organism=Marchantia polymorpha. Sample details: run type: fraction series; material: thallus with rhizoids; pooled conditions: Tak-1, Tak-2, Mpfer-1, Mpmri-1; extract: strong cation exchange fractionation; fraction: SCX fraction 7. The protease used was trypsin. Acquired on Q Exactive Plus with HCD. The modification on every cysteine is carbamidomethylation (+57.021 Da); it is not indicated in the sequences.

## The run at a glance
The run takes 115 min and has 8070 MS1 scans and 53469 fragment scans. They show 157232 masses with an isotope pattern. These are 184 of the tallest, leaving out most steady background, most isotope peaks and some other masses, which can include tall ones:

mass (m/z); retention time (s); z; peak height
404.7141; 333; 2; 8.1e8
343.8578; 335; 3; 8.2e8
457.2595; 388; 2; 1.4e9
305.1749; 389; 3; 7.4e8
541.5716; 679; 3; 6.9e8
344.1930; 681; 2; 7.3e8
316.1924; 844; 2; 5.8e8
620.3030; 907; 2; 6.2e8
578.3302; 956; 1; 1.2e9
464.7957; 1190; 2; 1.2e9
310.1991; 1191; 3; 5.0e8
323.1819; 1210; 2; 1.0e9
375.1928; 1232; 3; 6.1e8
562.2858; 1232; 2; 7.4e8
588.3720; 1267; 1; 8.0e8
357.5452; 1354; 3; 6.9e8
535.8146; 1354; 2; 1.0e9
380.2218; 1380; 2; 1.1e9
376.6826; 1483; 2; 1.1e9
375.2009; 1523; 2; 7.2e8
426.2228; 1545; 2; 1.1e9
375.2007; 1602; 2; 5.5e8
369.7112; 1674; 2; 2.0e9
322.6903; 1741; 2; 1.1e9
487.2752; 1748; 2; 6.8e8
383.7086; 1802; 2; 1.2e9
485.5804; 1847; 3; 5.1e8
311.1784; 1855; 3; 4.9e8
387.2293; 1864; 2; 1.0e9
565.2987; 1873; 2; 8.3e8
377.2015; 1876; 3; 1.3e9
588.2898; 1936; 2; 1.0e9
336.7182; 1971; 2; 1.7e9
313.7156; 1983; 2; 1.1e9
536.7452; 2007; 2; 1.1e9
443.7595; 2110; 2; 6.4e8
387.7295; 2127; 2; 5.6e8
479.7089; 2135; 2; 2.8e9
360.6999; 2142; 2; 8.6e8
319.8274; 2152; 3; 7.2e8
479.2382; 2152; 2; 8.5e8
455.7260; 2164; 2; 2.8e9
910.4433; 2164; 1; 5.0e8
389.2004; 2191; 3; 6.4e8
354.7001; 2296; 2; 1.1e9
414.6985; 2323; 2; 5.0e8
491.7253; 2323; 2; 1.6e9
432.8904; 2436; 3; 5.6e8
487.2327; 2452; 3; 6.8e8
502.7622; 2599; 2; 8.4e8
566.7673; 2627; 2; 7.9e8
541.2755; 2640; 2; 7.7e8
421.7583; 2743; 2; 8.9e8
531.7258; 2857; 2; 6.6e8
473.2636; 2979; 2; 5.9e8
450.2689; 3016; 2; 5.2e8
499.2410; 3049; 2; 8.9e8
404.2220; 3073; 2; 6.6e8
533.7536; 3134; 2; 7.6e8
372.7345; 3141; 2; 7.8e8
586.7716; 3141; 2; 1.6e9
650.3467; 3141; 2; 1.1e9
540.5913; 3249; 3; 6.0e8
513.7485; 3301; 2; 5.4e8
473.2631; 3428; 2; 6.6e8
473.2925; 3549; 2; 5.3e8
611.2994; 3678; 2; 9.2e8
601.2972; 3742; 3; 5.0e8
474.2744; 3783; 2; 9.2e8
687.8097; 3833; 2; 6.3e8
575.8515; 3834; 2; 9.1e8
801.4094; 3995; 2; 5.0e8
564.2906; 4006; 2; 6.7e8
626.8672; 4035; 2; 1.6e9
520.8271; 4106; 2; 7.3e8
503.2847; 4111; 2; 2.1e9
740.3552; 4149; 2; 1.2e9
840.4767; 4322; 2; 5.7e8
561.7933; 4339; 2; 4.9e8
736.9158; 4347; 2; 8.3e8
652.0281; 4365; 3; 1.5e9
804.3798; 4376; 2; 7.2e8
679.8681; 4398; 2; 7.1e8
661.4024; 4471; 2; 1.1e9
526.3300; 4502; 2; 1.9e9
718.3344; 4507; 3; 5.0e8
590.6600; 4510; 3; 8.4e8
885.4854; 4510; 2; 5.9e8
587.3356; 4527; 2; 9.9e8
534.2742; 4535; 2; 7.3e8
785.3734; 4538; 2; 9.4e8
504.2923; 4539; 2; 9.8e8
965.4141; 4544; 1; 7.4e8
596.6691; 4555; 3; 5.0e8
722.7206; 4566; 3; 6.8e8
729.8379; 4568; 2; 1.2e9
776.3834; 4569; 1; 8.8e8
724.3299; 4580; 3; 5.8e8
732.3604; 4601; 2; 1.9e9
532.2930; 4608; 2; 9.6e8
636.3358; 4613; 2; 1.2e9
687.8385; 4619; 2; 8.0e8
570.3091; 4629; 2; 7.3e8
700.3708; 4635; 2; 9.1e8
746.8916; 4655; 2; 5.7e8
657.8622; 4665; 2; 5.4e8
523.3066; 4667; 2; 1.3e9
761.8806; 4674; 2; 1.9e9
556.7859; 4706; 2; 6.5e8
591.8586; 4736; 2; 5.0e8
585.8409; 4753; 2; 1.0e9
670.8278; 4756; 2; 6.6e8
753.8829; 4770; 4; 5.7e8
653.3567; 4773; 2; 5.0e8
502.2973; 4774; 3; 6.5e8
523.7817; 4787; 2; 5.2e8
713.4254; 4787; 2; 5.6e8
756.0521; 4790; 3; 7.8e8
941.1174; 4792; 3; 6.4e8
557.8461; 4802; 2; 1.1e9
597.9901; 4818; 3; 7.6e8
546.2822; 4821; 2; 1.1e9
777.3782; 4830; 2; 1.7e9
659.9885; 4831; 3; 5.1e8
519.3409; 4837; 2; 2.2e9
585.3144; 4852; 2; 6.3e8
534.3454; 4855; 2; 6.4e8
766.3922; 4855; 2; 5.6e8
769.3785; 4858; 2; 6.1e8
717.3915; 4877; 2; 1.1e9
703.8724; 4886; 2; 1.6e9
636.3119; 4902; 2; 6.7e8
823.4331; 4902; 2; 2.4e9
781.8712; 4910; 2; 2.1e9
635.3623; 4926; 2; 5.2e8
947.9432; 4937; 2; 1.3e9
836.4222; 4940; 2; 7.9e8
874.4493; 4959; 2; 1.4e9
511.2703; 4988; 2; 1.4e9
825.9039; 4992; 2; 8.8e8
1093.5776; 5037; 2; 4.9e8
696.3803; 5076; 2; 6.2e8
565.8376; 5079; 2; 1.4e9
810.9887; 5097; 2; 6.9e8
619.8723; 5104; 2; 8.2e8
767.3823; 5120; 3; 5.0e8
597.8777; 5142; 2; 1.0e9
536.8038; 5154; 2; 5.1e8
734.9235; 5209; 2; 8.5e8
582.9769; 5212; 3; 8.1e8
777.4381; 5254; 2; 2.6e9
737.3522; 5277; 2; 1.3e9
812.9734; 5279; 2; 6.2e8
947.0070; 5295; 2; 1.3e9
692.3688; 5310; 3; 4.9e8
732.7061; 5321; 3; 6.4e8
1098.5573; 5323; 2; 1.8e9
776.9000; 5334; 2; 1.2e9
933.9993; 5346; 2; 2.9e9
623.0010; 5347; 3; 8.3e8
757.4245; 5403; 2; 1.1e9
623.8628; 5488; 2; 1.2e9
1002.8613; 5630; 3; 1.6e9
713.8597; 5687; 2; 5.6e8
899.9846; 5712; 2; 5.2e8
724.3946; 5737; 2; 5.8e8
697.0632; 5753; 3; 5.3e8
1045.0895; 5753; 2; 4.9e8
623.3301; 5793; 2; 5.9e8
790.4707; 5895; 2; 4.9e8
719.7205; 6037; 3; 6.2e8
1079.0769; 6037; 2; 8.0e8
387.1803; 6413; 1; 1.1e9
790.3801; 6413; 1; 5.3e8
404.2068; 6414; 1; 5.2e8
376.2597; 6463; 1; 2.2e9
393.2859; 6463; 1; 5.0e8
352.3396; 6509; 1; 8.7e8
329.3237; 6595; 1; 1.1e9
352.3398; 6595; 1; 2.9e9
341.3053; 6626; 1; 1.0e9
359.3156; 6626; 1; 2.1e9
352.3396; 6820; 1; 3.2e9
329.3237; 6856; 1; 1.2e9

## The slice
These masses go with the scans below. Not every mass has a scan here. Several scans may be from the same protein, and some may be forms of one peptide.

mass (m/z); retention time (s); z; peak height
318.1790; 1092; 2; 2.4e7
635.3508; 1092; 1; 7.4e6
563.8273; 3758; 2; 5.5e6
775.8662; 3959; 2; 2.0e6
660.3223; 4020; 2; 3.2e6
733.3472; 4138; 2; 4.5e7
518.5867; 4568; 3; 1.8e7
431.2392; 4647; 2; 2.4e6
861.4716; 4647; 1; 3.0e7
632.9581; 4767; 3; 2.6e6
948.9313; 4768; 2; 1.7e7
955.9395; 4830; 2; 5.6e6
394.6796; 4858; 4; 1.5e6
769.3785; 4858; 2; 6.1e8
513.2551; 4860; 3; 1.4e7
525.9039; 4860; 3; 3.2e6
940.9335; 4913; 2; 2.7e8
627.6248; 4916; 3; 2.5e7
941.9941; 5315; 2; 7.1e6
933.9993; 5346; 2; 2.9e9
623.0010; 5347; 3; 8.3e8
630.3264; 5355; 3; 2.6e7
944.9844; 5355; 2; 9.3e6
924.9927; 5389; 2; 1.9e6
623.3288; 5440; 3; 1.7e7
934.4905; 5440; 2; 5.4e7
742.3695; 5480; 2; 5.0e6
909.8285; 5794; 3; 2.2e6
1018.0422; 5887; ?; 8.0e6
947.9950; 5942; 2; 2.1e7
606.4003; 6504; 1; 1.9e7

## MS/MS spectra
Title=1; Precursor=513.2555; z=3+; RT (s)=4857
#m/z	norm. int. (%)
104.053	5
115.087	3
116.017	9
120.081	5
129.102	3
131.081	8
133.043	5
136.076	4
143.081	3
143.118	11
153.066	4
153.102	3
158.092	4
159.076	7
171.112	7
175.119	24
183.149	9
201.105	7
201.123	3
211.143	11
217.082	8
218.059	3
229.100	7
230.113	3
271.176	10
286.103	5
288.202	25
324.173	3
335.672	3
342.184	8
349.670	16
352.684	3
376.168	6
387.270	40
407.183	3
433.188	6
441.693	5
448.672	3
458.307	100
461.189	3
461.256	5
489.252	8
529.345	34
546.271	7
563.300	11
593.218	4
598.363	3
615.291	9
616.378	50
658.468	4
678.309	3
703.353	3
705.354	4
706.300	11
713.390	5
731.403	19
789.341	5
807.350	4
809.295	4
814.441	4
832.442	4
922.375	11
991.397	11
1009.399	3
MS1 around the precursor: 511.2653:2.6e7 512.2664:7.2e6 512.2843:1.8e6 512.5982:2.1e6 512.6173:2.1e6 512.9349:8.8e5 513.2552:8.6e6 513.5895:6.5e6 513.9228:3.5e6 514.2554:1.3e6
Candidate: LPMFGCTDSAAVLR
P(correct): 0.99
Source protein: a variant or close relative of Ribulose bisphosphate carboxylase small subunit domain-containing protein (Mp_4g06040, A0AAF6B6U5)
Annotated peaks: y4 458.31; y6 616.38; y3 387.27; y5 529.35; y2 288.20; y1 175.12; y7 731.40; AV-CO internal 143.12; b8 922.38; b6 706.30; b9-H2O 991.40; b2 211.14; y2-NH3 271.18; a2 183.15; b3 342.18; b4 489.25; SA-CO internal 131.08; TD internal 217.08; b5 546.27; SA internal 159.08; AV internal 171.11; PM-CO internal 201.11; PM internal 229.10; PMF internal 376.17; PMFG internal 433.19; immonium M 104.05; immonium F 120.08; b7-H2O 789.34; y7-H2O 713.39; immonium C(cam) 133.04; a4 461.26; PMFGC internal 593.22; y8 832.44; y8-H2O 814.44; b7 807.35; y1-NH3 158.09; b9 1009.40; AA-CO internal 115.09; a6 678.31; b3-H2O 324.17; AA internal 143.08; SAA internal 230.11; y6-H2O 598.36; GC internal 218.06

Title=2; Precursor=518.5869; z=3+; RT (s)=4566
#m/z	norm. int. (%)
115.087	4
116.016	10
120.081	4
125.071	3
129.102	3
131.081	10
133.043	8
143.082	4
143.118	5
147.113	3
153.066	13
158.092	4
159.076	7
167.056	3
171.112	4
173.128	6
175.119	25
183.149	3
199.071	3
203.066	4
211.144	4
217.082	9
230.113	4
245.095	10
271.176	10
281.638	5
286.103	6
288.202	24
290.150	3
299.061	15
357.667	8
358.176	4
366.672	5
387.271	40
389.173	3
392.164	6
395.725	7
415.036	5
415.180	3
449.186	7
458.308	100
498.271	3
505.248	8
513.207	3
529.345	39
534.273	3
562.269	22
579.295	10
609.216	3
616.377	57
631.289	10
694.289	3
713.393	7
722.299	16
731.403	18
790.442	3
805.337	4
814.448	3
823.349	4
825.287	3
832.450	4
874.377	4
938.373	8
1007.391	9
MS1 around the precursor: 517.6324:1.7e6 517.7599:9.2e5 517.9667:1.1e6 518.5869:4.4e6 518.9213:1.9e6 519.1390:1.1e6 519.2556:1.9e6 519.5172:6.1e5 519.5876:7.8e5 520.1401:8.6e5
Compared with scan 1, this peptide measures about 15.99 Da heavier. The peaks in common include that scan's y1, y2, y3, y4, y5, y6, y7 and y8. Moved by the same mass: scan 1's b3 to 358.18, b4 to 505.25, b5 to 562.27, b6 to 722.30, b7 to 823.35.
Candidate: LPM[Oxidation]FGCTDSAAVLR
P(correct): 0.98
Source protein: a variant or close relative of Ribulose bisphosphate carboxylase small subunit domain-containing protein (Mp_4g06040, A0AAF6B6U5)
Annotated peaks: y4 458.31; y6 616.38; y3 387.27; y5 529.35; y1 175.12; y2 288.20; b5 562.27; y7 731.40; b6 722.30; y2-NH3 271.18; SA-CO internal 131.08; PM[Oxidation] internal 245.10; TD internal 217.08; b9-H2O 1007.39; immonium C(cam) 133.04; b4 505.25; b8 938.37; SA internal 159.08; PM[Oxidation]FG internal 449.19; y7-H2O 713.39; PM[Oxidation]F internal 392.16; AV-CO internal 143.12; immonium F 120.08; b7-H2O 805.34; AA-CO internal 115.09; y1-NH3 158.09; AV internal 171.11; b8-CH4SO 874.38; b7 823.35; y8 832.45; DS internal 203.07; b3 358.18; AA internal 143.08; b2 211.14; SAA internal 230.11; TD-H2O internal 199.07; PM[Oxidation]FGC internal 609.22; a2 183.15; a5 534.27; b5-CH4SO 498.27; y8-H2O 814.45

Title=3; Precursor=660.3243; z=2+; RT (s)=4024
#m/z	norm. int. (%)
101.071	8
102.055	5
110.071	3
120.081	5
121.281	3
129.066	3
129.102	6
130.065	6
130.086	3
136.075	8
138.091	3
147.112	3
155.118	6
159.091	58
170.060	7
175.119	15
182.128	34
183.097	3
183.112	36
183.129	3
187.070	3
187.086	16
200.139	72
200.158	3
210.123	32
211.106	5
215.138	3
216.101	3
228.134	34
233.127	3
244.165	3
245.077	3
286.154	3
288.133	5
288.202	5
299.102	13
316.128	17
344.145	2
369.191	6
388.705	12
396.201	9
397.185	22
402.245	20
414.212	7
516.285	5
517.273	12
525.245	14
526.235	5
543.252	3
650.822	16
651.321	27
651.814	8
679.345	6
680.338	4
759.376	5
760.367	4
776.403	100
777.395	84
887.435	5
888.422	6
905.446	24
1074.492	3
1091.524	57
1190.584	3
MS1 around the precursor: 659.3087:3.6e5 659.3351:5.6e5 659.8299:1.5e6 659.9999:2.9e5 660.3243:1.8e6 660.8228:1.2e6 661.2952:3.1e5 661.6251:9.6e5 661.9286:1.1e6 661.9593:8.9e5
Candidate: QVWEPYNNLR as its M+1 isotope
P(correct): 0.90
Source protein: Ribulose bisphosphate carboxylase small subunit domain-containing protein (Mp_4g06040, A0AAF6B6U5)
Annotated peaks: y6 776.40; a2 200.14; immonium W 159.09; y8 1091.52; b2 228.13; b2-H2O 210.12; precursor-NH3(2+) 651.32; y7 905.45; b3-NH3 397.19; y3 402.25; WE internal 316.13; precursor-H2O(2+) 650.82; y1 175.12; b4-H2O 525.25; y6(2+) 388.71; b3-H2O 396.20; immonium Y 136.08; a1 101.07; b3 414.21; y5 679.35; y7-NH3 888.42; y6-NH3 759.38; y7-H2O 887.44; immonium E 102.06; y4 516.29; b2-NH3 211.11; WE-CO internal 288.13; y2 288.20; y9 1190.58; y8-NH3 1074.49; b4 543.25; VW internal 286.15

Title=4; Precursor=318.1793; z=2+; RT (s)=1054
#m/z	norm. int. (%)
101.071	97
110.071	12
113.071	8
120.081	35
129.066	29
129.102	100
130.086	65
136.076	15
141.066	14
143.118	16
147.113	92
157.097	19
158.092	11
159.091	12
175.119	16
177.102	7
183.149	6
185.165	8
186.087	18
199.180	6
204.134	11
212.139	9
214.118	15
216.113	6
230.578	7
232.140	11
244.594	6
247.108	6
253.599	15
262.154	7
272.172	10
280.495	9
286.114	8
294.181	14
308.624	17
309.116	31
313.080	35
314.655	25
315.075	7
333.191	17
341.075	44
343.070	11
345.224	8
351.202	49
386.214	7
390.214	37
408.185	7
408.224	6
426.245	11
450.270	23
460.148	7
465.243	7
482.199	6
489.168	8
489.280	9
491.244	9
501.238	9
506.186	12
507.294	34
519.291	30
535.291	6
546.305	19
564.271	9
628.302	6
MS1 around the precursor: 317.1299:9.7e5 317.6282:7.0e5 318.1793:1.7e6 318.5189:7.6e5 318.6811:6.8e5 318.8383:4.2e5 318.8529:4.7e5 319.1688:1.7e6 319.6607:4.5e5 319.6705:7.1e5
Candidate: AGVFGGK
P(correct): 0.80
Source protein: Ribulose bisphosphate carboxylase small subunit domain-containing protein (Mp_4g06040, A0AAF6B6U5), if the peptide is right
Annotated peaks: y1-H2O 129.10; a2 101.07; y1 147.11; y1-NH3 130.09; y4-H2O 390.21; immonium F 120.08; y5 507.29; b2 129.07; y2 204.13; y4 408.22

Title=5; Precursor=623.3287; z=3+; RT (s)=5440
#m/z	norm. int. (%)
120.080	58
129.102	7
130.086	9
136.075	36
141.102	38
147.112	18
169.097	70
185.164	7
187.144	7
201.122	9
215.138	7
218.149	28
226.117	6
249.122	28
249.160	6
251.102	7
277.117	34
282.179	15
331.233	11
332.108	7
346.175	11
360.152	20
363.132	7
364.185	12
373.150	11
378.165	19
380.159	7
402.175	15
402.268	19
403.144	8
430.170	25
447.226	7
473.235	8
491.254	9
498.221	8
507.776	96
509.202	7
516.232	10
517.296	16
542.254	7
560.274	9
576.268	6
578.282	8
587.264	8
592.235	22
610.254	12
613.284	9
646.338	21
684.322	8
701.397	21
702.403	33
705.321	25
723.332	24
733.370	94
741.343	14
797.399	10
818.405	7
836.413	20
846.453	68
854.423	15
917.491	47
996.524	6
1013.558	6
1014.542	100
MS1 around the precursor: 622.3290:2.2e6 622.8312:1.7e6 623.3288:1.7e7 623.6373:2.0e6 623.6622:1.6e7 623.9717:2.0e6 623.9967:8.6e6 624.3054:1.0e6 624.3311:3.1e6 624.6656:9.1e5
Candidate: FETLSYLPALSQ[Deamidated]DALAK
P(correct): 0.99
Source protein: Ribulose bisphosphate carboxylase small subunit domain-containing protein (Mp_4g06040, A0AAF6B6U5)
Annotated peaks: y10 1014.54; y10(2+) 507.78; y7 733.37; PA internal 169.10; y8 846.45; immonium F 120.08; y9 917.49; PA-CO internal 141.10; immonium Y 136.08; b2 277.12; a2 249.12; y2 218.15; b6-H2O 723.33; y6 646.34; b3-H2O 360.15; b7-H2O 836.41; y4 402.27; b3 378.17; y1 147.11; y5 517.30; b7 854.42; LPA internal 282.18; b6 741.34; LSY internal 364.19; y3 331.23; LSY-H2O internal 346.18; y1-NH3 130.09; b5-H2O 560.27; y2-NH3 201.12; PALSQ[Deamidated]D internal 613.28; b5 578.28; SQ[Deamidated]DA internal 403.14; b4-H2O 473.24; TL-CO internal 187.14; y1-H2O 129.10; TL internal 215.14; SY internal 251.10; SQ[Deamidated]D internal 332.11; y10-H2O 996.52

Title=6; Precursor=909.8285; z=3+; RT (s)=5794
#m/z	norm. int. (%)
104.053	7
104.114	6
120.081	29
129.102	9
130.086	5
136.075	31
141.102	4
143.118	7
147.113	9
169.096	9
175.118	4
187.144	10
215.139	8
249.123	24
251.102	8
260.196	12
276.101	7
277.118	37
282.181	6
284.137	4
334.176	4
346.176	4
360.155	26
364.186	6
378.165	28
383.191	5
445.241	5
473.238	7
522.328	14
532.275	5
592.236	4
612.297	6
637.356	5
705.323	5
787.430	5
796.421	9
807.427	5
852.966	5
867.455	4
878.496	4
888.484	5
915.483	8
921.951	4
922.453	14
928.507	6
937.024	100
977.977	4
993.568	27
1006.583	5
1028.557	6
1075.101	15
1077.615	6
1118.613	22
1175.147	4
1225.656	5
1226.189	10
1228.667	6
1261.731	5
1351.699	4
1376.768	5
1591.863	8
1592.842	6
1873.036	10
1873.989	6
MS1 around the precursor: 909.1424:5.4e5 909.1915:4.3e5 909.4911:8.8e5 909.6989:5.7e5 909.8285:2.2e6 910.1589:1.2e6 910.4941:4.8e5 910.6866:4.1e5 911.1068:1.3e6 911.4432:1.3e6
Candidate: FETLSYLPALSQDALAKQIDYVIK as its M+1 isotope
P(correct): 0.99
Source protein: Ribulose bisphosphate carboxylase small subunit domain-containing protein (Mp_4g06040, A0AAF6B6U5)
Annotated peaks: y17(2+) 937.02; b2 277.12; immonium Y 136.08; immonium F 120.08; b3 378.17; y18(2+) 993.57; b3-H2O 360.16; a2 249.12; y20(2+) 1118.61; y19(2+) 1075.10; y4 522.33; y2 260.20; y17 1873.04; TL-CO internal 187.14; y1-H2O 129.10; PA internal 169.10; y1 147.11; y14 1591.86; SY internal 251.10; TL internal 215.14; b4-H2O 473.24; LSY internal 364.19; y17-NH3(2+) 928.51; y9 1077.62; LPA internal 282.18; PALSQD internal 612.30; y16(2+) 888.48; y14-H2O(2+) 787.43; y15(2+) 852.97; y12 1376.77; y8 1006.58; YLPA internal 445.24; y22(2+) 1225.66; y11 1261.73; y5 637.36; y1-NH3 130.09; y7 878.50; LSY-H2O internal 346.18; PA-CO internal 141.10; y21(2+) 1175.15

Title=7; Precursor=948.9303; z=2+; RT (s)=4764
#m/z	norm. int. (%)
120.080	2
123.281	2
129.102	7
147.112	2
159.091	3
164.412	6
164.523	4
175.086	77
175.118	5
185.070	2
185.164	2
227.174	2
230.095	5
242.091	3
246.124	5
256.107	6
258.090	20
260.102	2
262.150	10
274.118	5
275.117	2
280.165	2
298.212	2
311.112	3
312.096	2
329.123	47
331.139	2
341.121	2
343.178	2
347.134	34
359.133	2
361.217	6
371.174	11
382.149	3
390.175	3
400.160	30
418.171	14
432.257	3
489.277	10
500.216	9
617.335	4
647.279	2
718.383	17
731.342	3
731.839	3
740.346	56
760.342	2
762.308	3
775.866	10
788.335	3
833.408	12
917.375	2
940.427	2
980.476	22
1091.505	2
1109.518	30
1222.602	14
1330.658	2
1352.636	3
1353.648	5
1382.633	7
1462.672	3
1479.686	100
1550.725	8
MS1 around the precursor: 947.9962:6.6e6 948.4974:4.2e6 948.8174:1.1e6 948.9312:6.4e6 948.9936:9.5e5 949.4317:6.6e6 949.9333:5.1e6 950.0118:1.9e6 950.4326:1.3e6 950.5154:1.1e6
Candidate: SGW[Oxidation]APCIEFDTQGAVSR
P(correct): 0.75
Source protein: a variant or close relative of Ribulose bisphosphate carboxylase small subunit domain-containing protein (Mp_4g06040, A0AAF6B6U5), if the peptide is right
Annotated peaks: y13 1479.69; y13(2+) 740.35; b3-H2O 329.12; b3 347.13; y10 1109.52; b4-H2O 400.16; y9 980.48; PC internal 258.09; y7 718.38; y11 1222.60; b4 418.17; y8 833.41; PCI internal 371.17; y14(2+) 775.87; y2 262.15; y5 489.28; PCIE internal 500.22; y14 1550.73; y12 1382.63; y3 361.22; y1 175.12; W[Oxidation]A internal 274.12; PC-CO internal 230.10; W[Oxidation]A-CO internal 246.12; y6 617.34; PCIEFD internal 762.31; b7 788.34; y13-NH3(2+) 731.84; a4 390.18; y13-H2O(2+) 731.34; y4 432.26; immonium W 159.09; GW[Oxidation]A internal 331.14; immonium F 120.08; a7 760.34; GW[Oxidation] internal 260.10; b8 917.38; y10-H2O 1091.51

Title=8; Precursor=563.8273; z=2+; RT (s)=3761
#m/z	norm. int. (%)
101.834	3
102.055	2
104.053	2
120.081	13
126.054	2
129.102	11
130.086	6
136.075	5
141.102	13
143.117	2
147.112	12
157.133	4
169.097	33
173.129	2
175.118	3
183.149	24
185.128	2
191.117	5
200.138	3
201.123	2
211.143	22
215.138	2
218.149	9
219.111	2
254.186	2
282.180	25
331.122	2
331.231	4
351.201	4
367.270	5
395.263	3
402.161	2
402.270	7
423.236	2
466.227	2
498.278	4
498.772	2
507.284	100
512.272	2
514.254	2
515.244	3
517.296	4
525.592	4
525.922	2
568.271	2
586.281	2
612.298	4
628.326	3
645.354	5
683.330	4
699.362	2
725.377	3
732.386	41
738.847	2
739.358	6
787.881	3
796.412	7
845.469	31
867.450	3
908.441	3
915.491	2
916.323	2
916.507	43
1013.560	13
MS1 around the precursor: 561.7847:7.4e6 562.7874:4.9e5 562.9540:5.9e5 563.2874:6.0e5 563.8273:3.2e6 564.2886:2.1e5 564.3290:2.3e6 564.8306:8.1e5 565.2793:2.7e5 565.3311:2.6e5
Relative to scan 5, this peptide measures about 741.32 Da lighter. Shared peaks include scan 5's y1, y2, y3, y4 and y5.
Candidate: LPALSQDALAK
P(correct): 0.99
Source protein: Ribulose bisphosphate carboxylase small subunit domain-containing protein (Mp_4g06040, A0AAF6B6U5)
Annotated peaks: y10(2+) 507.28; y9 916.51; y7 732.39; PA internal 169.10; y8 845.47; b3 282.18; a2 183.15; b2 211.14; y10 1013.56; PA-CO internal 141.10; y1 147.11; y1-H2O 129.10; y2 218.15; y4 402.27; b8 796.41; y1-NH3 130.09; a4 367.27; y6 645.35; AL-CO internal 157.13; y5 517.30; y3 331.23; y10-H2O(2+) 498.28; PALSQD internal 612.30; b4 395.26; b7 725.38; y6-NH3 628.33; y2-H2O 200.14; AL internal 185.13; y8(2+) 423.24; SQDA internal 402.16; y10-NH3(2+) 498.77; y2-NH3 201.12; a3 254.19; SQD internal 331.12

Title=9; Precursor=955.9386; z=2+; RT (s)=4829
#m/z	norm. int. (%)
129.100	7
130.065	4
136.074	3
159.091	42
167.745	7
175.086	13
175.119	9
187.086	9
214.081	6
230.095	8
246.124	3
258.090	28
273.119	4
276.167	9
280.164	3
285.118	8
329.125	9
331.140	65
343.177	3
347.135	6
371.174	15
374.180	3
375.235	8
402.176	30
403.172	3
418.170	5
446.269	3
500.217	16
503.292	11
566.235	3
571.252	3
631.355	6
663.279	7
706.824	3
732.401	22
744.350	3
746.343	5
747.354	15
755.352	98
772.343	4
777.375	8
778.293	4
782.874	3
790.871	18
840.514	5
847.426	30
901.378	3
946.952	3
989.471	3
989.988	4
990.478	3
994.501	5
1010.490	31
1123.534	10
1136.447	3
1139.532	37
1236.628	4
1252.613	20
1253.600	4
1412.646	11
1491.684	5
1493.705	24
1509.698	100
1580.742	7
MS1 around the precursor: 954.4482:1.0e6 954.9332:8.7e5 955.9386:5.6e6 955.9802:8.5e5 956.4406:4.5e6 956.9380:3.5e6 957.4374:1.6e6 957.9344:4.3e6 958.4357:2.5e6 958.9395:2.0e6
Candidate: none found

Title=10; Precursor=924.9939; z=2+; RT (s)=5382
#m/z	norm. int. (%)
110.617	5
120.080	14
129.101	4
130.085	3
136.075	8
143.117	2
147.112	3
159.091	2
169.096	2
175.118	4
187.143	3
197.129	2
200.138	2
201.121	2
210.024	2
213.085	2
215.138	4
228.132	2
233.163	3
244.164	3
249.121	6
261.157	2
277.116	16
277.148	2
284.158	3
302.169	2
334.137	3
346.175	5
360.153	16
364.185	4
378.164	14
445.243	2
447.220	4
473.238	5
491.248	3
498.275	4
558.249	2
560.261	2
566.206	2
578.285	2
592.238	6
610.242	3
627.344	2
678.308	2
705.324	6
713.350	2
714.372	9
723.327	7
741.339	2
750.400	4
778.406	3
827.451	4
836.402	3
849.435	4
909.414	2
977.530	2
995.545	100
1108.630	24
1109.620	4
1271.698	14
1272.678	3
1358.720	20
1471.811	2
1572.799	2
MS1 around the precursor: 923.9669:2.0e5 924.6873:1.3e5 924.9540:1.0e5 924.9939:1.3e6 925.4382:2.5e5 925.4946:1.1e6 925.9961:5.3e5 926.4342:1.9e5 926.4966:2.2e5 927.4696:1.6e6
Relative to scan 5, the neutral mass is about 18.99 Da lighter. The peaks in common include that scan's b2, b3, b5, b6 and y1. Moved by the same mass, divided by the ion's charge: that scan's y6 to 627.34, y7 to 714.37, y8 to 827.45, y10 to 995.55, y10(2+) to 498.28.
Candidate: FETLSYLPALSQD[Dehydrated]ALAK
P(correct): 0.70
Next best: FETLSYLPALS[Dehydrated]QDALAK (prob. 0.15)
The fragments leave the site open.
Source protein: Ribulose bisphosphate carboxylase small subunit domain-containing protein (Mp_4g06040, A0AAF6B6U5)
Annotated peaks, taking the likeliest candidate: y10 995.55; y11 1108.63; y13 1358.72; b3-H2O 360.15; b2 277.12; immonium F 120.08; y12 1271.70; b3 378.16; y7 714.37; immonium Y 136.08; b6-H2O 723.33; a2 249.12; b4-H2O 473.24; LSY-H2O internal 346.18; y1-H2O 129.10; LSY internal 364.19; y10(2+) 498.28; y8 827.45; TL internal 215.14; y1 147.11; TL-CO internal 187.14; b7-H2O 836.40; y1-NH3 130.09; TLS-H2O internal 284.16; b4 491.25; y15-NH3(2+) 778.41; y2-H2O 200.14; PA internal 169.10; YLPA internal 445.24; y6 627.34; TL-H2O internal 197.13; TLS internal 302.17; y14 1471.81; y10-H2O 977.53; b5-H2O 560.26; a6 713.35; b6 741.34; y2-NH3 201.12; b5 578.29

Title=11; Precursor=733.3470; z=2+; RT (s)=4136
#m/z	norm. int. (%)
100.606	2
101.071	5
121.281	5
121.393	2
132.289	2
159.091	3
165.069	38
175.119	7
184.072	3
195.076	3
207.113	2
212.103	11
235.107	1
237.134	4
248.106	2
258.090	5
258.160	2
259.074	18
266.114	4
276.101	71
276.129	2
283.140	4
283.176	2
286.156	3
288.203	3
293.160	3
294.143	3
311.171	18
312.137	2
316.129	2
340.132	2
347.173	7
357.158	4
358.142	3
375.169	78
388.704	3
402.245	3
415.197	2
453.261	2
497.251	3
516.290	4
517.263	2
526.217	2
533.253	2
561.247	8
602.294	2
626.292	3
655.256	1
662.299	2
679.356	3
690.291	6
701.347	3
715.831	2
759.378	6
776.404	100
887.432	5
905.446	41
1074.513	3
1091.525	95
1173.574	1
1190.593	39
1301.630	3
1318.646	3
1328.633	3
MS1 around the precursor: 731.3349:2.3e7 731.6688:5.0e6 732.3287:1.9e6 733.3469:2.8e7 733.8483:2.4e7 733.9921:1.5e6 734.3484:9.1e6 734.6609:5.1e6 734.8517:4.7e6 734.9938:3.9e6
Candidate: M[Oxidation]QVWEPYNNLR
P(correct): 0.99
Source protein: Ribulose bisphosphate carboxylase small subunit domain-containing protein (Mp_4g06040, A0AAF6B6U5)
Annotated peaks: y6 776.40; y8 1091.53; b3 375.17; b2 276.10; y7 905.45; y9 1190.59; b3-CH4SO 311.17; b2-NH3 259.07; b2-CH4SO 212.10; b4 561.25; y1 175.12; a3 347.17; b5 690.29; y6-NH3 759.38; b2-H2O 258.09; y7-H2O 887.43; immonium Q 101.07; b3-H2O 357.16; y4 516.29; immonium W 159.09; b3-NH3 358.14; y2 288.20; y3 402.25; b5-CH4SO 626.29; VW internal 286.16; y10-NH3 1301.63; precursor-CH4SO(2+) 701.35; y6(2+) 388.70; y5 679.36; b4-CH4SO 497.25; y10 1318.65; a4 533.25; WE internal 316.13; a2 248.11; VWE internal 415.20; PYNNL internal 602.29; VW-CO internal 258.16; a5 662.30; y9-NH3 1173.57

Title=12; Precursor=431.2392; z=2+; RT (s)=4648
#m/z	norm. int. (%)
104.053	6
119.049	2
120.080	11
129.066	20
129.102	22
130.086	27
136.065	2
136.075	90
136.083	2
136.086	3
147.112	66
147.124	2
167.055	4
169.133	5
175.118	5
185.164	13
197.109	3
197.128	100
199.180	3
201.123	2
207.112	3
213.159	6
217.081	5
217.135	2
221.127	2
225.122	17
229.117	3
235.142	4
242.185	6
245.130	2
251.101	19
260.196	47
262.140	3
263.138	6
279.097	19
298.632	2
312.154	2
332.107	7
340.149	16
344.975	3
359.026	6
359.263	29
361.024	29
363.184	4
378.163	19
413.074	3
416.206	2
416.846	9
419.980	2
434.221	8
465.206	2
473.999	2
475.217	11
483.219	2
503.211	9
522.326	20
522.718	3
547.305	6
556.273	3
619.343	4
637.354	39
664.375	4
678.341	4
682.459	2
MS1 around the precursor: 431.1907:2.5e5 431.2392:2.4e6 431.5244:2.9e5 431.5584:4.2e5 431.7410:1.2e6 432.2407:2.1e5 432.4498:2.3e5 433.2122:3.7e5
Candidate: [Gln->pyro-Glu]-QIDYVIK
P(correct): 0.99
Source protein: Ribulose bisphosphate carboxylase small subunit domain-containing protein (Mp_4g06040, A0AAF6B6U5)
Annotated peaks: a2 197.13; immonium Y 136.08; y1 147.11; y2 260.20; y5 637.35; y3 359.26; y1-NH3 130.09; y1-H2O 129.10; y4 522.33; DY-CO internal 251.10; DY internal 279.10; DYV internal 378.16; b2 225.12; b3 340.15; VI-CO internal 185.16; a4 475.22; b4 503.21; VI internal 213.16; YV internal 263.14; y2-H2O 242.19; YV-CO internal 235.14; y5-H2O 619.34; ID internal 229.12; b2-H2O 207.11; a3 312.15; ID-CO internal 201.12

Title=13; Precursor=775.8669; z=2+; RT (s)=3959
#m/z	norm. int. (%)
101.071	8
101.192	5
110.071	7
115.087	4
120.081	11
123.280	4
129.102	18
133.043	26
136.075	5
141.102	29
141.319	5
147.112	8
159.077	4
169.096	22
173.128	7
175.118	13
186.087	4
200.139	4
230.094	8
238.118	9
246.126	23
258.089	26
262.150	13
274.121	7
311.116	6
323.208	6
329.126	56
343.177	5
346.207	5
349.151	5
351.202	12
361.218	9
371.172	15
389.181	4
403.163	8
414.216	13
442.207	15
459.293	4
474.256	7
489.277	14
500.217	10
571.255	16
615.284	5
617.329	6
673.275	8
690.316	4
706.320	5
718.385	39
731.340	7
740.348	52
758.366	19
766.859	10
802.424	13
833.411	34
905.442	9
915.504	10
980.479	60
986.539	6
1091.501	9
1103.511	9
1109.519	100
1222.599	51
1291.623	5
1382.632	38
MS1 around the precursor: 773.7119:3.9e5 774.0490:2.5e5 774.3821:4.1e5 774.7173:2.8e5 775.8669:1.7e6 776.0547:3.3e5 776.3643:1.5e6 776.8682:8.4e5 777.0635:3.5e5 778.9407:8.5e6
Candidate: APCIEFDTQGAVSR
P(correct): 0.99
Source protein: a variant or close relative of Ribulose bisphosphate carboxylase small subunit domain-containing protein (Mp_4g06040, A0AAF6B6U5)
Annotated peaks: y10 1109.52; y9 980.48; b3 329.13; y13(2+) 740.35; y11 1222.60; y7 718.39; y12 1382.63; y8 833.41; a2 141.10; PC internal 258.09; immonium C(cam) 133.04; CI-CO internal 246.13; b2 169.10; b5 571.26; PCI internal 371.17; b4 442.21; y5 489.28; y2 262.15; y1 175.12; a4 414.22; immonium F 120.08; precursor-H2O(2+) 766.86; PCIE internal 500.22; y3 361.22; y10-H2O 1091.50; CIE internal 403.16; PC-CO internal 230.09; immonium Q 101.07; y13-H2O(2+) 731.34; CI internal 274.12; b3-H2O 311.12; y6 617.33; QG internal 186.09

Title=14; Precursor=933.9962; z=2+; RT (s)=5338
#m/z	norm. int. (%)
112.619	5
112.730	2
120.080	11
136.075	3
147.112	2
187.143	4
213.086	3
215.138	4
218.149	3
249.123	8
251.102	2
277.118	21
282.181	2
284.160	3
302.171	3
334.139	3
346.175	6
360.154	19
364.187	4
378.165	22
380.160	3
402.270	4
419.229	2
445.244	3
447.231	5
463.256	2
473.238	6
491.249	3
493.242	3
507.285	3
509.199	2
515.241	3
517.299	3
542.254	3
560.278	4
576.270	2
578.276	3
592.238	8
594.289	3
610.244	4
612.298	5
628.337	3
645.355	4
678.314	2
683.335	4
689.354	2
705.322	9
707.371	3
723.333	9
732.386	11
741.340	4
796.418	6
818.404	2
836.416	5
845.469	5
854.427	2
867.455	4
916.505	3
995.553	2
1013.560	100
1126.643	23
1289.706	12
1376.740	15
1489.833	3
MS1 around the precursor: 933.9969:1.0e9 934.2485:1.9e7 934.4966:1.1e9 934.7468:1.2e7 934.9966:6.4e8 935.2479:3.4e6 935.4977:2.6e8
Relative to scan 5, this peptide measures about 0.99 Da lighter. The peaks in common include that scan's b3, b5, b6, b7, y1, y2, y4 and y5. Moved by the same mass: that scan's y6 to 645.36, y7 to 732.39, y8 to 845.47, y9 to 916.51, y10 to 1013.56.
Candidate: FETLSYLPALSQDALAK
P(correct): 0.99
Source protein: Ribulose bisphosphate carboxylase small subunit domain-containing protein (Mp_4g06040, A0AAF6B6U5)
Annotated peaks: y10 1013.56; y11 1126.64; b3 378.17; b2 277.12; b3-H2O 360.15; y13 1376.74; y12 1289.71; immonium F 120.08; y7 732.39; b6-H2O 723.33; a2 249.12; b4-H2O 473.24; LSY-H2O internal 346.18; b7-H2O 836.42; PALSQD internal 612.30; y8 845.47; LSY internal 364.19; TL internal 215.14; y4 402.27; TL-CO internal 187.14; b6 741.34; y6 645.36; TLS-H2O internal 284.16; TLS internal 302.17; y2 218.15; y5 517.30; b4 491.25; y9 916.51; y10(2+) 507.29; b5 578.28; YLPA internal 445.24; y14 1489.83; immonium Y 136.08; y10-H2O 995.55; SY internal 251.10; b7 854.43; LPA internal 282.18; a4 463.26; y1 147.11

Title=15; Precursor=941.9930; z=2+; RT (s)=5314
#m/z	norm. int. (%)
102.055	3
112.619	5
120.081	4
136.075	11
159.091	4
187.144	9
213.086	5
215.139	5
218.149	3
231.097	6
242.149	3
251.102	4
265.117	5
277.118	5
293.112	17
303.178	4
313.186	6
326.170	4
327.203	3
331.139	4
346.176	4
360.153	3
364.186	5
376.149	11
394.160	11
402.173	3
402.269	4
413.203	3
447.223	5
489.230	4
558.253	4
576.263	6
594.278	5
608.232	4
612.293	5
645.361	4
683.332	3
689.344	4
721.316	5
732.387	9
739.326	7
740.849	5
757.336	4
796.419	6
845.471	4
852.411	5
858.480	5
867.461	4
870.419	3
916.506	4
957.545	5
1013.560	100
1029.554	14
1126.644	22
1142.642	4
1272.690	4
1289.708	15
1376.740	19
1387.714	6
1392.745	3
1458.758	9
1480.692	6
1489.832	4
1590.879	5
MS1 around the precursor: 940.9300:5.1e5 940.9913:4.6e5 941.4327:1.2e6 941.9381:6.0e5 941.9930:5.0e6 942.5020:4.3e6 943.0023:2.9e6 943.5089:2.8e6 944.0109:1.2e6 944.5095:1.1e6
Candidate: no peptide assigned

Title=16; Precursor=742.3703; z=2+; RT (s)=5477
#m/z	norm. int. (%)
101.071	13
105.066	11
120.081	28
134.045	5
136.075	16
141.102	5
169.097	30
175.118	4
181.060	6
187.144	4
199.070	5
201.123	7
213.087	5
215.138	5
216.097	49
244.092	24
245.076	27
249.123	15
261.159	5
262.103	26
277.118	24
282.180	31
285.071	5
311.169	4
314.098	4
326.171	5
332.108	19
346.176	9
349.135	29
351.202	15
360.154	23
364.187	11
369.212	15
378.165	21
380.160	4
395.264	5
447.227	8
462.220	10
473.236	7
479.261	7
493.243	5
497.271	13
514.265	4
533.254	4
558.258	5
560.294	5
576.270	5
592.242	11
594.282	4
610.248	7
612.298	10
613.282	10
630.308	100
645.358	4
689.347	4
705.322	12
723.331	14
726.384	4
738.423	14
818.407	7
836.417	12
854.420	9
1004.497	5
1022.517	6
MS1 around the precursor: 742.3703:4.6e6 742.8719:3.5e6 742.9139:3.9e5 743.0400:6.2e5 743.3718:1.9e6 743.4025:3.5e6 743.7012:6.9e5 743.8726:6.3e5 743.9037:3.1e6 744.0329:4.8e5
Relative to scan 14, this peptide measures about 383.25 Da lighter. Shared peaks include scan 14's b2, b3 and b7. Moved by the same mass: scan 14's y5 to 134.05 (y1 here), y6 to 262.10 (y2 here), y7 to 349.14 (y3 here), y8 to 462.22 (y4 here), y9 to 533.25 (y5 here).
Candidate: FETLSYLPALSQD
P(correct): 0.99
Source protein: Ribulose bisphosphate carboxylase small subunit domain-containing protein (Mp_4g06040, A0AAF6B6U5)
Annotated peaks: y6 630.31; SQ internal 216.10; LPA internal 282.18; PA internal 169.10; y3 349.14; immonium F 120.08; y2-NH3 245.08; y2 262.10; y2-H2O 244.09; b2 277.12; b3-H2O 360.15; b3 378.17; y3-NH3 332.11; immonium Y 136.08; PALS internal 369.21; a2 249.12; b6-H2O 723.33; immonium Q 101.07; PALSQ internal 497.27; b7-H2O 836.42; LSY internal 364.19; y6-NH3 613.28; y6-H2O 612.30; y4 462.22; b7 854.42; LSY-H2O internal 346.18; LS internal 201.12; b4-H2O 473.24; b9 1022.52; PA-CO internal 141.10; LPAL internal 395.26; b9-H2O 1004.50; TL internal 215.14; y1 134.05; y5 533.25; TL-CO internal 187.14

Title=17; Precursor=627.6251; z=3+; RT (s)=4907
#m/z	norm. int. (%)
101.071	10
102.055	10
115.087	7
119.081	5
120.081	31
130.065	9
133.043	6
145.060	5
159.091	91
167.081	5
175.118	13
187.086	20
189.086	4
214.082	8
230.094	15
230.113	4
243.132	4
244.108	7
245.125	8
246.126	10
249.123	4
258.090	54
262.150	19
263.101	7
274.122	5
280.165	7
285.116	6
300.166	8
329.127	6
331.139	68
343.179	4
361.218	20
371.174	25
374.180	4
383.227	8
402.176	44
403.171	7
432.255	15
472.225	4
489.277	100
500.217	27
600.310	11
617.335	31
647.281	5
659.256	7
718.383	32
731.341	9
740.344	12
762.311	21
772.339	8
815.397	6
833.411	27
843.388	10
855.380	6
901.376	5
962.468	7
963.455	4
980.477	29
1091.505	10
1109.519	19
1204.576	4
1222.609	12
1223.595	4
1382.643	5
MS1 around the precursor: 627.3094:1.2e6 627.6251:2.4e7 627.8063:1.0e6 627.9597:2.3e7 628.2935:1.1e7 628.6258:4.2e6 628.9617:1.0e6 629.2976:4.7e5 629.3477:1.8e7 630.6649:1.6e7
Compared with scan 13, this peptide measures about 330.13 Da heavier. Recurring here: that scan's y6, y7, y8, y9, y10, y11, y12 and y13(2+). Moved by the same mass: scan 13's b3 to 659.26 (b6 here), b4 to 772.34 (b7 here).
Candidate: SGWAPCIEFDTQGAVSR
P(correct): 0.99
Source protein: a variant or close relative of Ribulose bisphosphate carboxylase small subunit domain-containing protein (Mp_4g06040, A0AAF6B6U5)
Annotated peaks: y5 489.28; immonium W 159.09; b3 331.14; PC internal 258.09; b4 402.18; y7 718.38; immonium F 120.08; y6 617.34; y9 980.48; y8 833.41; PCIE internal 500.22; PCI internal 371.17; PCIEFD internal 762.31; y3 361.22; y10 1109.52; y2 262.15; y4 432.26; PC-CO internal 230.09; y1 175.12; y11 1222.61; y13(2+) 740.34; y6-NH3 600.31; y10-H2O 1091.51; CI-CO internal 246.13; immonium Q 101.07; immonium E 102.06; y13-H2O(2+) 731.34; y6-H2O(2+) 300.17; b7 772.34; y2-NH3 245.13; b6 659.26; FD internal 263.10; GW internal 244.11; y9-H2O 962.47; y8-H2O 815.40; immonium C(cam) 133.04; APC internal 329.13; CI internal 274.12; b2 145.06; y12 1382.64; PCIEF internal 647.28; y9-NH3 963.46; IE internal 243.13; a4 374.18; TQ internal 230.11

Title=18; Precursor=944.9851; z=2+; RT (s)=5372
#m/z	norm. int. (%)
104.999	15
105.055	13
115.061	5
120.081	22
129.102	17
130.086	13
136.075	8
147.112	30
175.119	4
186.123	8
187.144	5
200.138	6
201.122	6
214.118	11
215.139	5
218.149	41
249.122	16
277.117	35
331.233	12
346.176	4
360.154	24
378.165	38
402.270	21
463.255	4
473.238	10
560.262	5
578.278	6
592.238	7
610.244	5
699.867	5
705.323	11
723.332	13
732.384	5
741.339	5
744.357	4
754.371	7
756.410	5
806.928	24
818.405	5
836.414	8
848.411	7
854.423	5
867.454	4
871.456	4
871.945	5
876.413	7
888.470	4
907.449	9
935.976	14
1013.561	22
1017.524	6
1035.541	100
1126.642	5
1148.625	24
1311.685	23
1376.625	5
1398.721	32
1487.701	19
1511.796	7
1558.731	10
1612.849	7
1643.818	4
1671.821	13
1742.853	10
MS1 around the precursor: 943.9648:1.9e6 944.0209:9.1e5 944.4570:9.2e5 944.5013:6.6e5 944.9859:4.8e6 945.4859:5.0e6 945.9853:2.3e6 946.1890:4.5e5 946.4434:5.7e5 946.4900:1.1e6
Relative to scan 14, this peptide measures about 21.98 Da heavier. The peaks in common include that scan's b2, b3, b5, b6, b7, y1, y2 and y4. Shifted by that mass: that scan's y7 to 754.37, y8 to 867.45, y10 to 1035.54, y11 to 1148.63, y12 to 1311.69.
Candidate: FETLSYLPALSQDALAK, carrying a sodium ion in place of a proton (+21.982 Da) at an undetermined site
P(correct): 0.90
Source protein: Ribulose bisphosphate carboxylase small subunit domain-containing protein (Mp_4g06040, A0AAF6B6U5)
Annotated peaks: y10 1035.54; y2 218.15; b3 378.17; b2 277.12; y13 1398.72; y1 147.11; b3-H2O 360.15; y15(2+) 806.93; y11 1148.63; y12 1311.69; immonium F 120.08; y4 402.27; b13 1487.70; y1-H2O 129.10; a2 249.12; precursor-H2O(2+) 935.98; y1-NH3 130.09; b15 1671.82; b6-H2O 723.33; y3 331.23; b4-H2O 473.24; b16 1742.85; b14 1558.73; b7-H2O 836.41; immonium Y 136.08; y14 1511.80; y15 1612.85; y7 754.37; b5 578.28; y2-H2O 200.14; y10-H2O 1017.52; y2-NH3 201.12; y14(2+) 756.41; y13(2+) 699.87; TL-CO internal 187.14; TL internal 215.14; b6 741.34; b7 854.42; y16(2+) 871.46; y8 867.45; a15 1643.82

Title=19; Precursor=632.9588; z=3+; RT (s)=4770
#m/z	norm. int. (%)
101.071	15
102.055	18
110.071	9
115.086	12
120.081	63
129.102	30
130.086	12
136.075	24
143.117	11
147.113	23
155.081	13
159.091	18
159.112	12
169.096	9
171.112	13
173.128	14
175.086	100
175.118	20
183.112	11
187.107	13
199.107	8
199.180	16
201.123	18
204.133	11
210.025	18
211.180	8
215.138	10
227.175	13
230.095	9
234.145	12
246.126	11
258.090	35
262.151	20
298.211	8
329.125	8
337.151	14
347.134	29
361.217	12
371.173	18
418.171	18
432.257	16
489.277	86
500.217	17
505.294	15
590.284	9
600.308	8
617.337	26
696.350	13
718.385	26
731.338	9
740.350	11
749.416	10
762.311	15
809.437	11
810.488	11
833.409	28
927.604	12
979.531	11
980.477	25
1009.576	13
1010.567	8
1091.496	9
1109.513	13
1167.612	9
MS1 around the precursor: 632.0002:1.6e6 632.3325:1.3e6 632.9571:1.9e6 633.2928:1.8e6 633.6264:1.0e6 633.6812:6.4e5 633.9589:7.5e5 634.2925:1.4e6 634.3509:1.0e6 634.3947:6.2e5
Relative to scan 17, the neutral mass is about 16.00 Da heavier. Recurring here: that scan's y4, y5, y6, y7, y8, y9, y10 and y13(2+). Moved by the same mass: scan 17's b3 to 347.13, b4 to 418.17.
Candidate: SGW[Oxidation]APCIEFDTQGAVSR
P(correct): 0.70
Source protein: a variant or close relative of Ribulose bisphosphate carboxylase small subunit domain-containing protein (Mp_4g06040, A0AAF6B6U5), if the peptide is right
Annotated peaks: y5 489.28; immonium F 120.08; b3 347.13; y8 833.41; y7 718.39; y6 617.34; y9 980.48; y2 262.15; y1 175.12; immonium E 102.06; b4 418.17; immonium W 159.09; W[Oxidation]AP internal 371.17; PCIE internal 500.22; y4 432.26; immonium Q 101.07; PCIEFD internal 762.31; y10 1109.51; y3 361.22; y13(2+) 740.35; y13-H2O(2+) 731.34; y6-NH3 600.31; b3-H2O 329.13

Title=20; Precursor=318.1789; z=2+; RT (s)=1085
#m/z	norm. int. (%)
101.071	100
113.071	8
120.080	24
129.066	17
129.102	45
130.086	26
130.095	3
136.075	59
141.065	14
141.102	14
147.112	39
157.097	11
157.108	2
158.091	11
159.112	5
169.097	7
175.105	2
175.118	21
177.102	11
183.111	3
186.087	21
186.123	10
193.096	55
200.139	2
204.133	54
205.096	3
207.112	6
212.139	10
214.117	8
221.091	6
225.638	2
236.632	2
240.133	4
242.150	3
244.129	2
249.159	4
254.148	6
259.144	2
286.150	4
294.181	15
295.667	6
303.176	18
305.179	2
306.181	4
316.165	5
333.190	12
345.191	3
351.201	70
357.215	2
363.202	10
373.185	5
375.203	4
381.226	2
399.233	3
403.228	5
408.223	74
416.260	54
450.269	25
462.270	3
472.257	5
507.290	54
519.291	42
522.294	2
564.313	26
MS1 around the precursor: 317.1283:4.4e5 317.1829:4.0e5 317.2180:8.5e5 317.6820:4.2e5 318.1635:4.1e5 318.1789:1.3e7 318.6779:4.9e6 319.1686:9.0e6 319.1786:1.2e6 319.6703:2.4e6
Candidate: AGVFGGK
P(correct): 0.99
Source protein: Ribulose bisphosphate carboxylase small subunit domain-containing protein (Mp_4g06040, A0AAF6B6U5)
Annotated peaks: a2 101.07; y4 408.22; y5 507.29; y2 204.13; y1-H2O 129.10; y1 147.11; y6 564.31; y1-NH3 130.09; immonium F 120.08; b2 129.07; y2-H2O 186.12; y5(2+) 254.15; b4 375.20; y3-NH3 244.13; a3 200.14

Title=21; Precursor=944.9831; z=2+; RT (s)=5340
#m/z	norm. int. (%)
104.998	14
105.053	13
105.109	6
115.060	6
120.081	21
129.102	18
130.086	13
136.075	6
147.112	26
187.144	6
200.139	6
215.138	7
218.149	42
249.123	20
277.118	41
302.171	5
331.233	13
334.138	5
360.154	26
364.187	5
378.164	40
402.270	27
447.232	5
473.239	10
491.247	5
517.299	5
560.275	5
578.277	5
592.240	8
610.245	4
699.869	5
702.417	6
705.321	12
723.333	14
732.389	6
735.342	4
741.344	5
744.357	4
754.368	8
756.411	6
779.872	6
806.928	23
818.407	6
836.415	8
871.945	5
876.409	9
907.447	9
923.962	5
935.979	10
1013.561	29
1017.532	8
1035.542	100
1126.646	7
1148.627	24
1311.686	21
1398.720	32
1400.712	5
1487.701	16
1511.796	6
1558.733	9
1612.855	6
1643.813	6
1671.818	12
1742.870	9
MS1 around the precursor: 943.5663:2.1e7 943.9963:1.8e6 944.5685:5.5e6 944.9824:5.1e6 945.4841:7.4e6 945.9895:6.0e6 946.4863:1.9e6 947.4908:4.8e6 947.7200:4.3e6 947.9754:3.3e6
The same neutral mass and time as scan 18, whose y11, y12, y13, y13(2+), y14, y14(2+), y15 and y15(2+) are here too. So it is probably the same peptide, although on its own this scan gives no match.
Candidate: unknown

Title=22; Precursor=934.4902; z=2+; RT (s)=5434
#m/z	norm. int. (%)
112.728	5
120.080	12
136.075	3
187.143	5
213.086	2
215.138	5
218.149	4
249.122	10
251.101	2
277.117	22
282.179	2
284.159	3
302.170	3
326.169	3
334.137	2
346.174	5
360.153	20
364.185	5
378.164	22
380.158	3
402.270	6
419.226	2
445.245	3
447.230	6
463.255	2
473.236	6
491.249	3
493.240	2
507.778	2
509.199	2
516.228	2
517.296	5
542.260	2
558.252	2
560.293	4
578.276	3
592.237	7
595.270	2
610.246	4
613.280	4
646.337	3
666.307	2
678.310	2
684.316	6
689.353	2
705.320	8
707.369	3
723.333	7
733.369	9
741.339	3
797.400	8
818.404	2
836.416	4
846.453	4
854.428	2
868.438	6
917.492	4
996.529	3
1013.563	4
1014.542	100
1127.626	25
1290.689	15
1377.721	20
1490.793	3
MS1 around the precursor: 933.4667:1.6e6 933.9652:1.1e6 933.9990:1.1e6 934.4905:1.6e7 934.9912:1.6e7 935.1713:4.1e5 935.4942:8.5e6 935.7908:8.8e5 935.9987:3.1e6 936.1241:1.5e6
Same neutral mass as scan 5, in a different charge state and at about the same time. The peaks in common include that scan's y4, y5, y6, y7, y8, y9, y10 and y10(2+).
Candidate: FETLSYLPALSQ[Deamidated]DALAK
P(correct): 0.99
Source protein: Ribulose bisphosphate carboxylase small subunit domain-containing protein (Mp_4g06040, A0AAF6B6U5)
Annotated peaks: y10 1014.54; y11 1127.63; b2 277.12; b3 378.16; b3-H2O 360.15; y13 1377.72; y12 1290.69; immonium F 120.08; a2 249.12; y7 733.37; b6-H2O 723.33; y4 402.27; b4-H2O 473.24; LSY internal 364.19; y5 517.30; LSY-H2O internal 346.17; TL internal 215.14; TL-CO internal 187.14; PALSQ[Deamidated]D internal 613.28; y8 846.45; b7-H2O 836.42; y2 218.15; y9 917.49; TLS-H2O internal 284.16; b6 741.34; y14 1490.79; TLS internal 302.17; immonium Y 136.08; y6 646.34; YLPA internal 445.25; y10-H2O 996.53; b4 491.25; b5 578.28; LPA internal 282.18; SY internal 251.10; a4 463.26; b7 854.43; y10(2+) 507.78

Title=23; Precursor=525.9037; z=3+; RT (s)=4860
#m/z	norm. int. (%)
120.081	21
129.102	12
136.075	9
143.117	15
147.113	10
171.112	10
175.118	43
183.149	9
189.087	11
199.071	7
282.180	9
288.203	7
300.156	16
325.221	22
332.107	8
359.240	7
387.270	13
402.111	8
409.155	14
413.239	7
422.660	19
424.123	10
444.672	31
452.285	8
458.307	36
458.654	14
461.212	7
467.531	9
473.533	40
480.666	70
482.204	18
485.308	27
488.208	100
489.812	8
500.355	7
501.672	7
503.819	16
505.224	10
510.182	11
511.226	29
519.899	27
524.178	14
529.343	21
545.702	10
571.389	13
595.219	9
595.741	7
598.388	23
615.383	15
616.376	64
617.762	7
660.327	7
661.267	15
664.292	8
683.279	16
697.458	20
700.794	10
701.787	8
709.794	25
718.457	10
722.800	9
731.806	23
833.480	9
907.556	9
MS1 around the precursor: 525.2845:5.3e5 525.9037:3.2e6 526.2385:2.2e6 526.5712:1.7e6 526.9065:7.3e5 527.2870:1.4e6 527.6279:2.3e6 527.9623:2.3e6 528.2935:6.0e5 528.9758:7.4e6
Against scan 1, the neutral mass is about 37.94 Da heavier. Shared peaks include scan 1's y1, y2, y3, y4, y5 and y6.
Candidate: LPMFGCTDSAAVLR + a calcium ion in place of two protons (+37.947 Da) (site open)
P(correct): 0.90
Source protein: a variant or close relative of Ribulose bisphosphate carboxylase small subunit domain-containing protein (Mp_4g06040, A0AAF6B6U5)
Annotated peaks: y13(3+) 488.21; y6 616.38; y1 175.12; y4 458.31; precursor-H2O(3+) 519.90; y13(2+) 731.81; y5 529.34; immonium F 120.08; y12(2+) 683.28; y3 387.27; a2 183.15; y13-H2O(2+) 722.80; y2 288.20; y11(2+) 617.76

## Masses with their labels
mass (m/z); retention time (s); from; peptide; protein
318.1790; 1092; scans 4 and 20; AGVFGGK; Ribulose bisphosphate carboxylase small subunit domain-containing protein (A0AAF6B6U5)
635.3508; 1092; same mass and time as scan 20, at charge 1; AGVFGGK; Ribulose bisphosphate carboxylase small subunit domain-containing protein (A0AAF6B6U5)
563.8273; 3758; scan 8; LPALSQDALAK; Ribulose bisphosphate carboxylase small subunit domain-containing protein (A0AAF6B6U5)
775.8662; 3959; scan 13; APCIEFDTQGAVSR; a variant or close relative of Ribulose bisphosphate carboxylase small subunit domain-containing protein (A0AAF6B6U5)
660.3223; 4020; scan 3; QVWEPYNNLR as its M+1 isotope; Ribulose bisphosphate carboxylase small subunit domain-containing protein (A0AAF6B6U5)
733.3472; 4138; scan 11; M[Oxidation]QVWEPYNNLR; Ribulose bisphosphate carboxylase small subunit domain-containing protein (A0AAF6B6U5)
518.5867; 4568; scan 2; LPM[Oxidation]FGCTDSAAVLR; a variant or close relative of Ribulose bisphosphate carboxylase small subunit domain-containing protein (A0AAF6B6U5)
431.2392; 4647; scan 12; [Gln->pyro-Glu]-QIDYVIK; Ribulose bisphosphate carboxylase small subunit domain-containing protein (A0AAF6B6U5)
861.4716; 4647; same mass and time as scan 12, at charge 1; [Gln->pyro-Glu]-QIDYVIK; Ribulose bisphosphate carboxylase small subunit domain-containing protein (A0AAF6B6U5)
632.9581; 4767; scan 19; SGW[Oxidation]APCIEFDTQGAVSR (uncertain); a variant or close relative of Ribulose bisphosphate carboxylase small subunit domain-containing protein (A0AAF6B6U5), if the peptide is right
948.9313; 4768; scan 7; SGW[Oxidation]APCIEFDTQGAVSR (uncertain); a variant or close relative of Ribulose bisphosphate carboxylase small subunit domain-containing protein (A0AAF6B6U5), if the peptide is right
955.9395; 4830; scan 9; unlabelled; -
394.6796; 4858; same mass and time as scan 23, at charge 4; LPMFGCTDSAAVLR + a calcium ion in place of two protons (+37.947 Da) (site open); a variant or close relative of Ribulose bisphosphate carboxylase small subunit domain-containing protein (A0AAF6B6U5)
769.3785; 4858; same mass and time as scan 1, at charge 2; LPMFGCTDSAAVLR; a variant or close relative of Ribulose bisphosphate carboxylase small subunit domain-containing protein (A0AAF6B6U5)
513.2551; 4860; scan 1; LPMFGCTDSAAVLR; a variant or close relative of Ribulose bisphosphate carboxylase small subunit domain-containing protein (A0AAF6B6U5)
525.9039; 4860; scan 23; LPMFGCTDSAAVLR + a calcium ion in place of two protons (+37.947 Da) (site open); a variant or close relative of Ribulose bisphosphate carboxylase small subunit domain-containing protein (A0AAF6B6U5)
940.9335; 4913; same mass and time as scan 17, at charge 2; SGWAPCIEFDTQGAVSR; a variant or close relative of Ribulose bisphosphate carboxylase small subunit domain-containing protein (A0AAF6B6U5)
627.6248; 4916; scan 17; SGWAPCIEFDTQGAVSR; a variant or close relative of Ribulose bisphosphate carboxylase small subunit domain-containing protein (A0AAF6B6U5)
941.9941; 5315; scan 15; unlabelled; -
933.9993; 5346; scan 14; FETLSYLPALSQDALAK; Ribulose bisphosphate carboxylase small subunit domain-containing protein (A0AAF6B6U5)
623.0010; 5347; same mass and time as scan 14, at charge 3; FETLSYLPALSQDALAK; Ribulose bisphosphate carboxylase small subunit domain-containing protein (A0AAF6B6U5)
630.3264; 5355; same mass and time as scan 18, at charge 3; FETLSYLPALSQDALAK and a sodium ion in place of a proton (+21.982 Da), position not fixed by the fragments; Ribulose bisphosphate carboxylase small subunit domain-containing protein (A0AAF6B6U5)
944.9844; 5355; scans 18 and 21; FETLSYLPALSQDALAK with a sodium ion in place of a proton (+21.982 Da) (unlocalised); Ribulose bisphosphate carboxylase small subunit domain-containing protein (A0AAF6B6U5)
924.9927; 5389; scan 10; FETLSYLPALSQD[Dehydrated]ALAK (site uncertain); Ribulose bisphosphate carboxylase small subunit domain-containing protein (A0AAF6B6U5)
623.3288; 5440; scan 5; FETLSYLPALSQ[Deamidated]DALAK; Ribulose bisphosphate carboxylase small subunit domain-containing protein (A0AAF6B6U5)
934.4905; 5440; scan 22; FETLSYLPALSQ[Deamidated]DALAK; Ribulose bisphosphate carboxylase small subunit domain-containing protein (A0AAF6B6U5)
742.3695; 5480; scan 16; FETLSYLPALSQD; Ribulose bisphosphate carboxylase small subunit domain-containing protein (A0AAF6B6U5)
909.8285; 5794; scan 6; FETLSYLPALSQDALAKQIDYVIK as its M+1 isotope; Ribulose bisphosphate carboxylase small subunit domain-containing protein (A0AAF6B6U5)
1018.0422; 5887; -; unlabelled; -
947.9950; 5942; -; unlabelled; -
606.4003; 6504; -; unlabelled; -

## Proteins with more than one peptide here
- Scans 1, 2, 3, 5, 6, 8, 10, 11, 12, 13, 14, 16, 17, 18, 20, 22 and 23: 11 peptides of Ribulose bisphosphate carboxylase small subunit domain-containing protein (Mp_4g06040, A0AAF6B6U5) or of its close relatives. Scans 4, 7 and 19 may belong here too.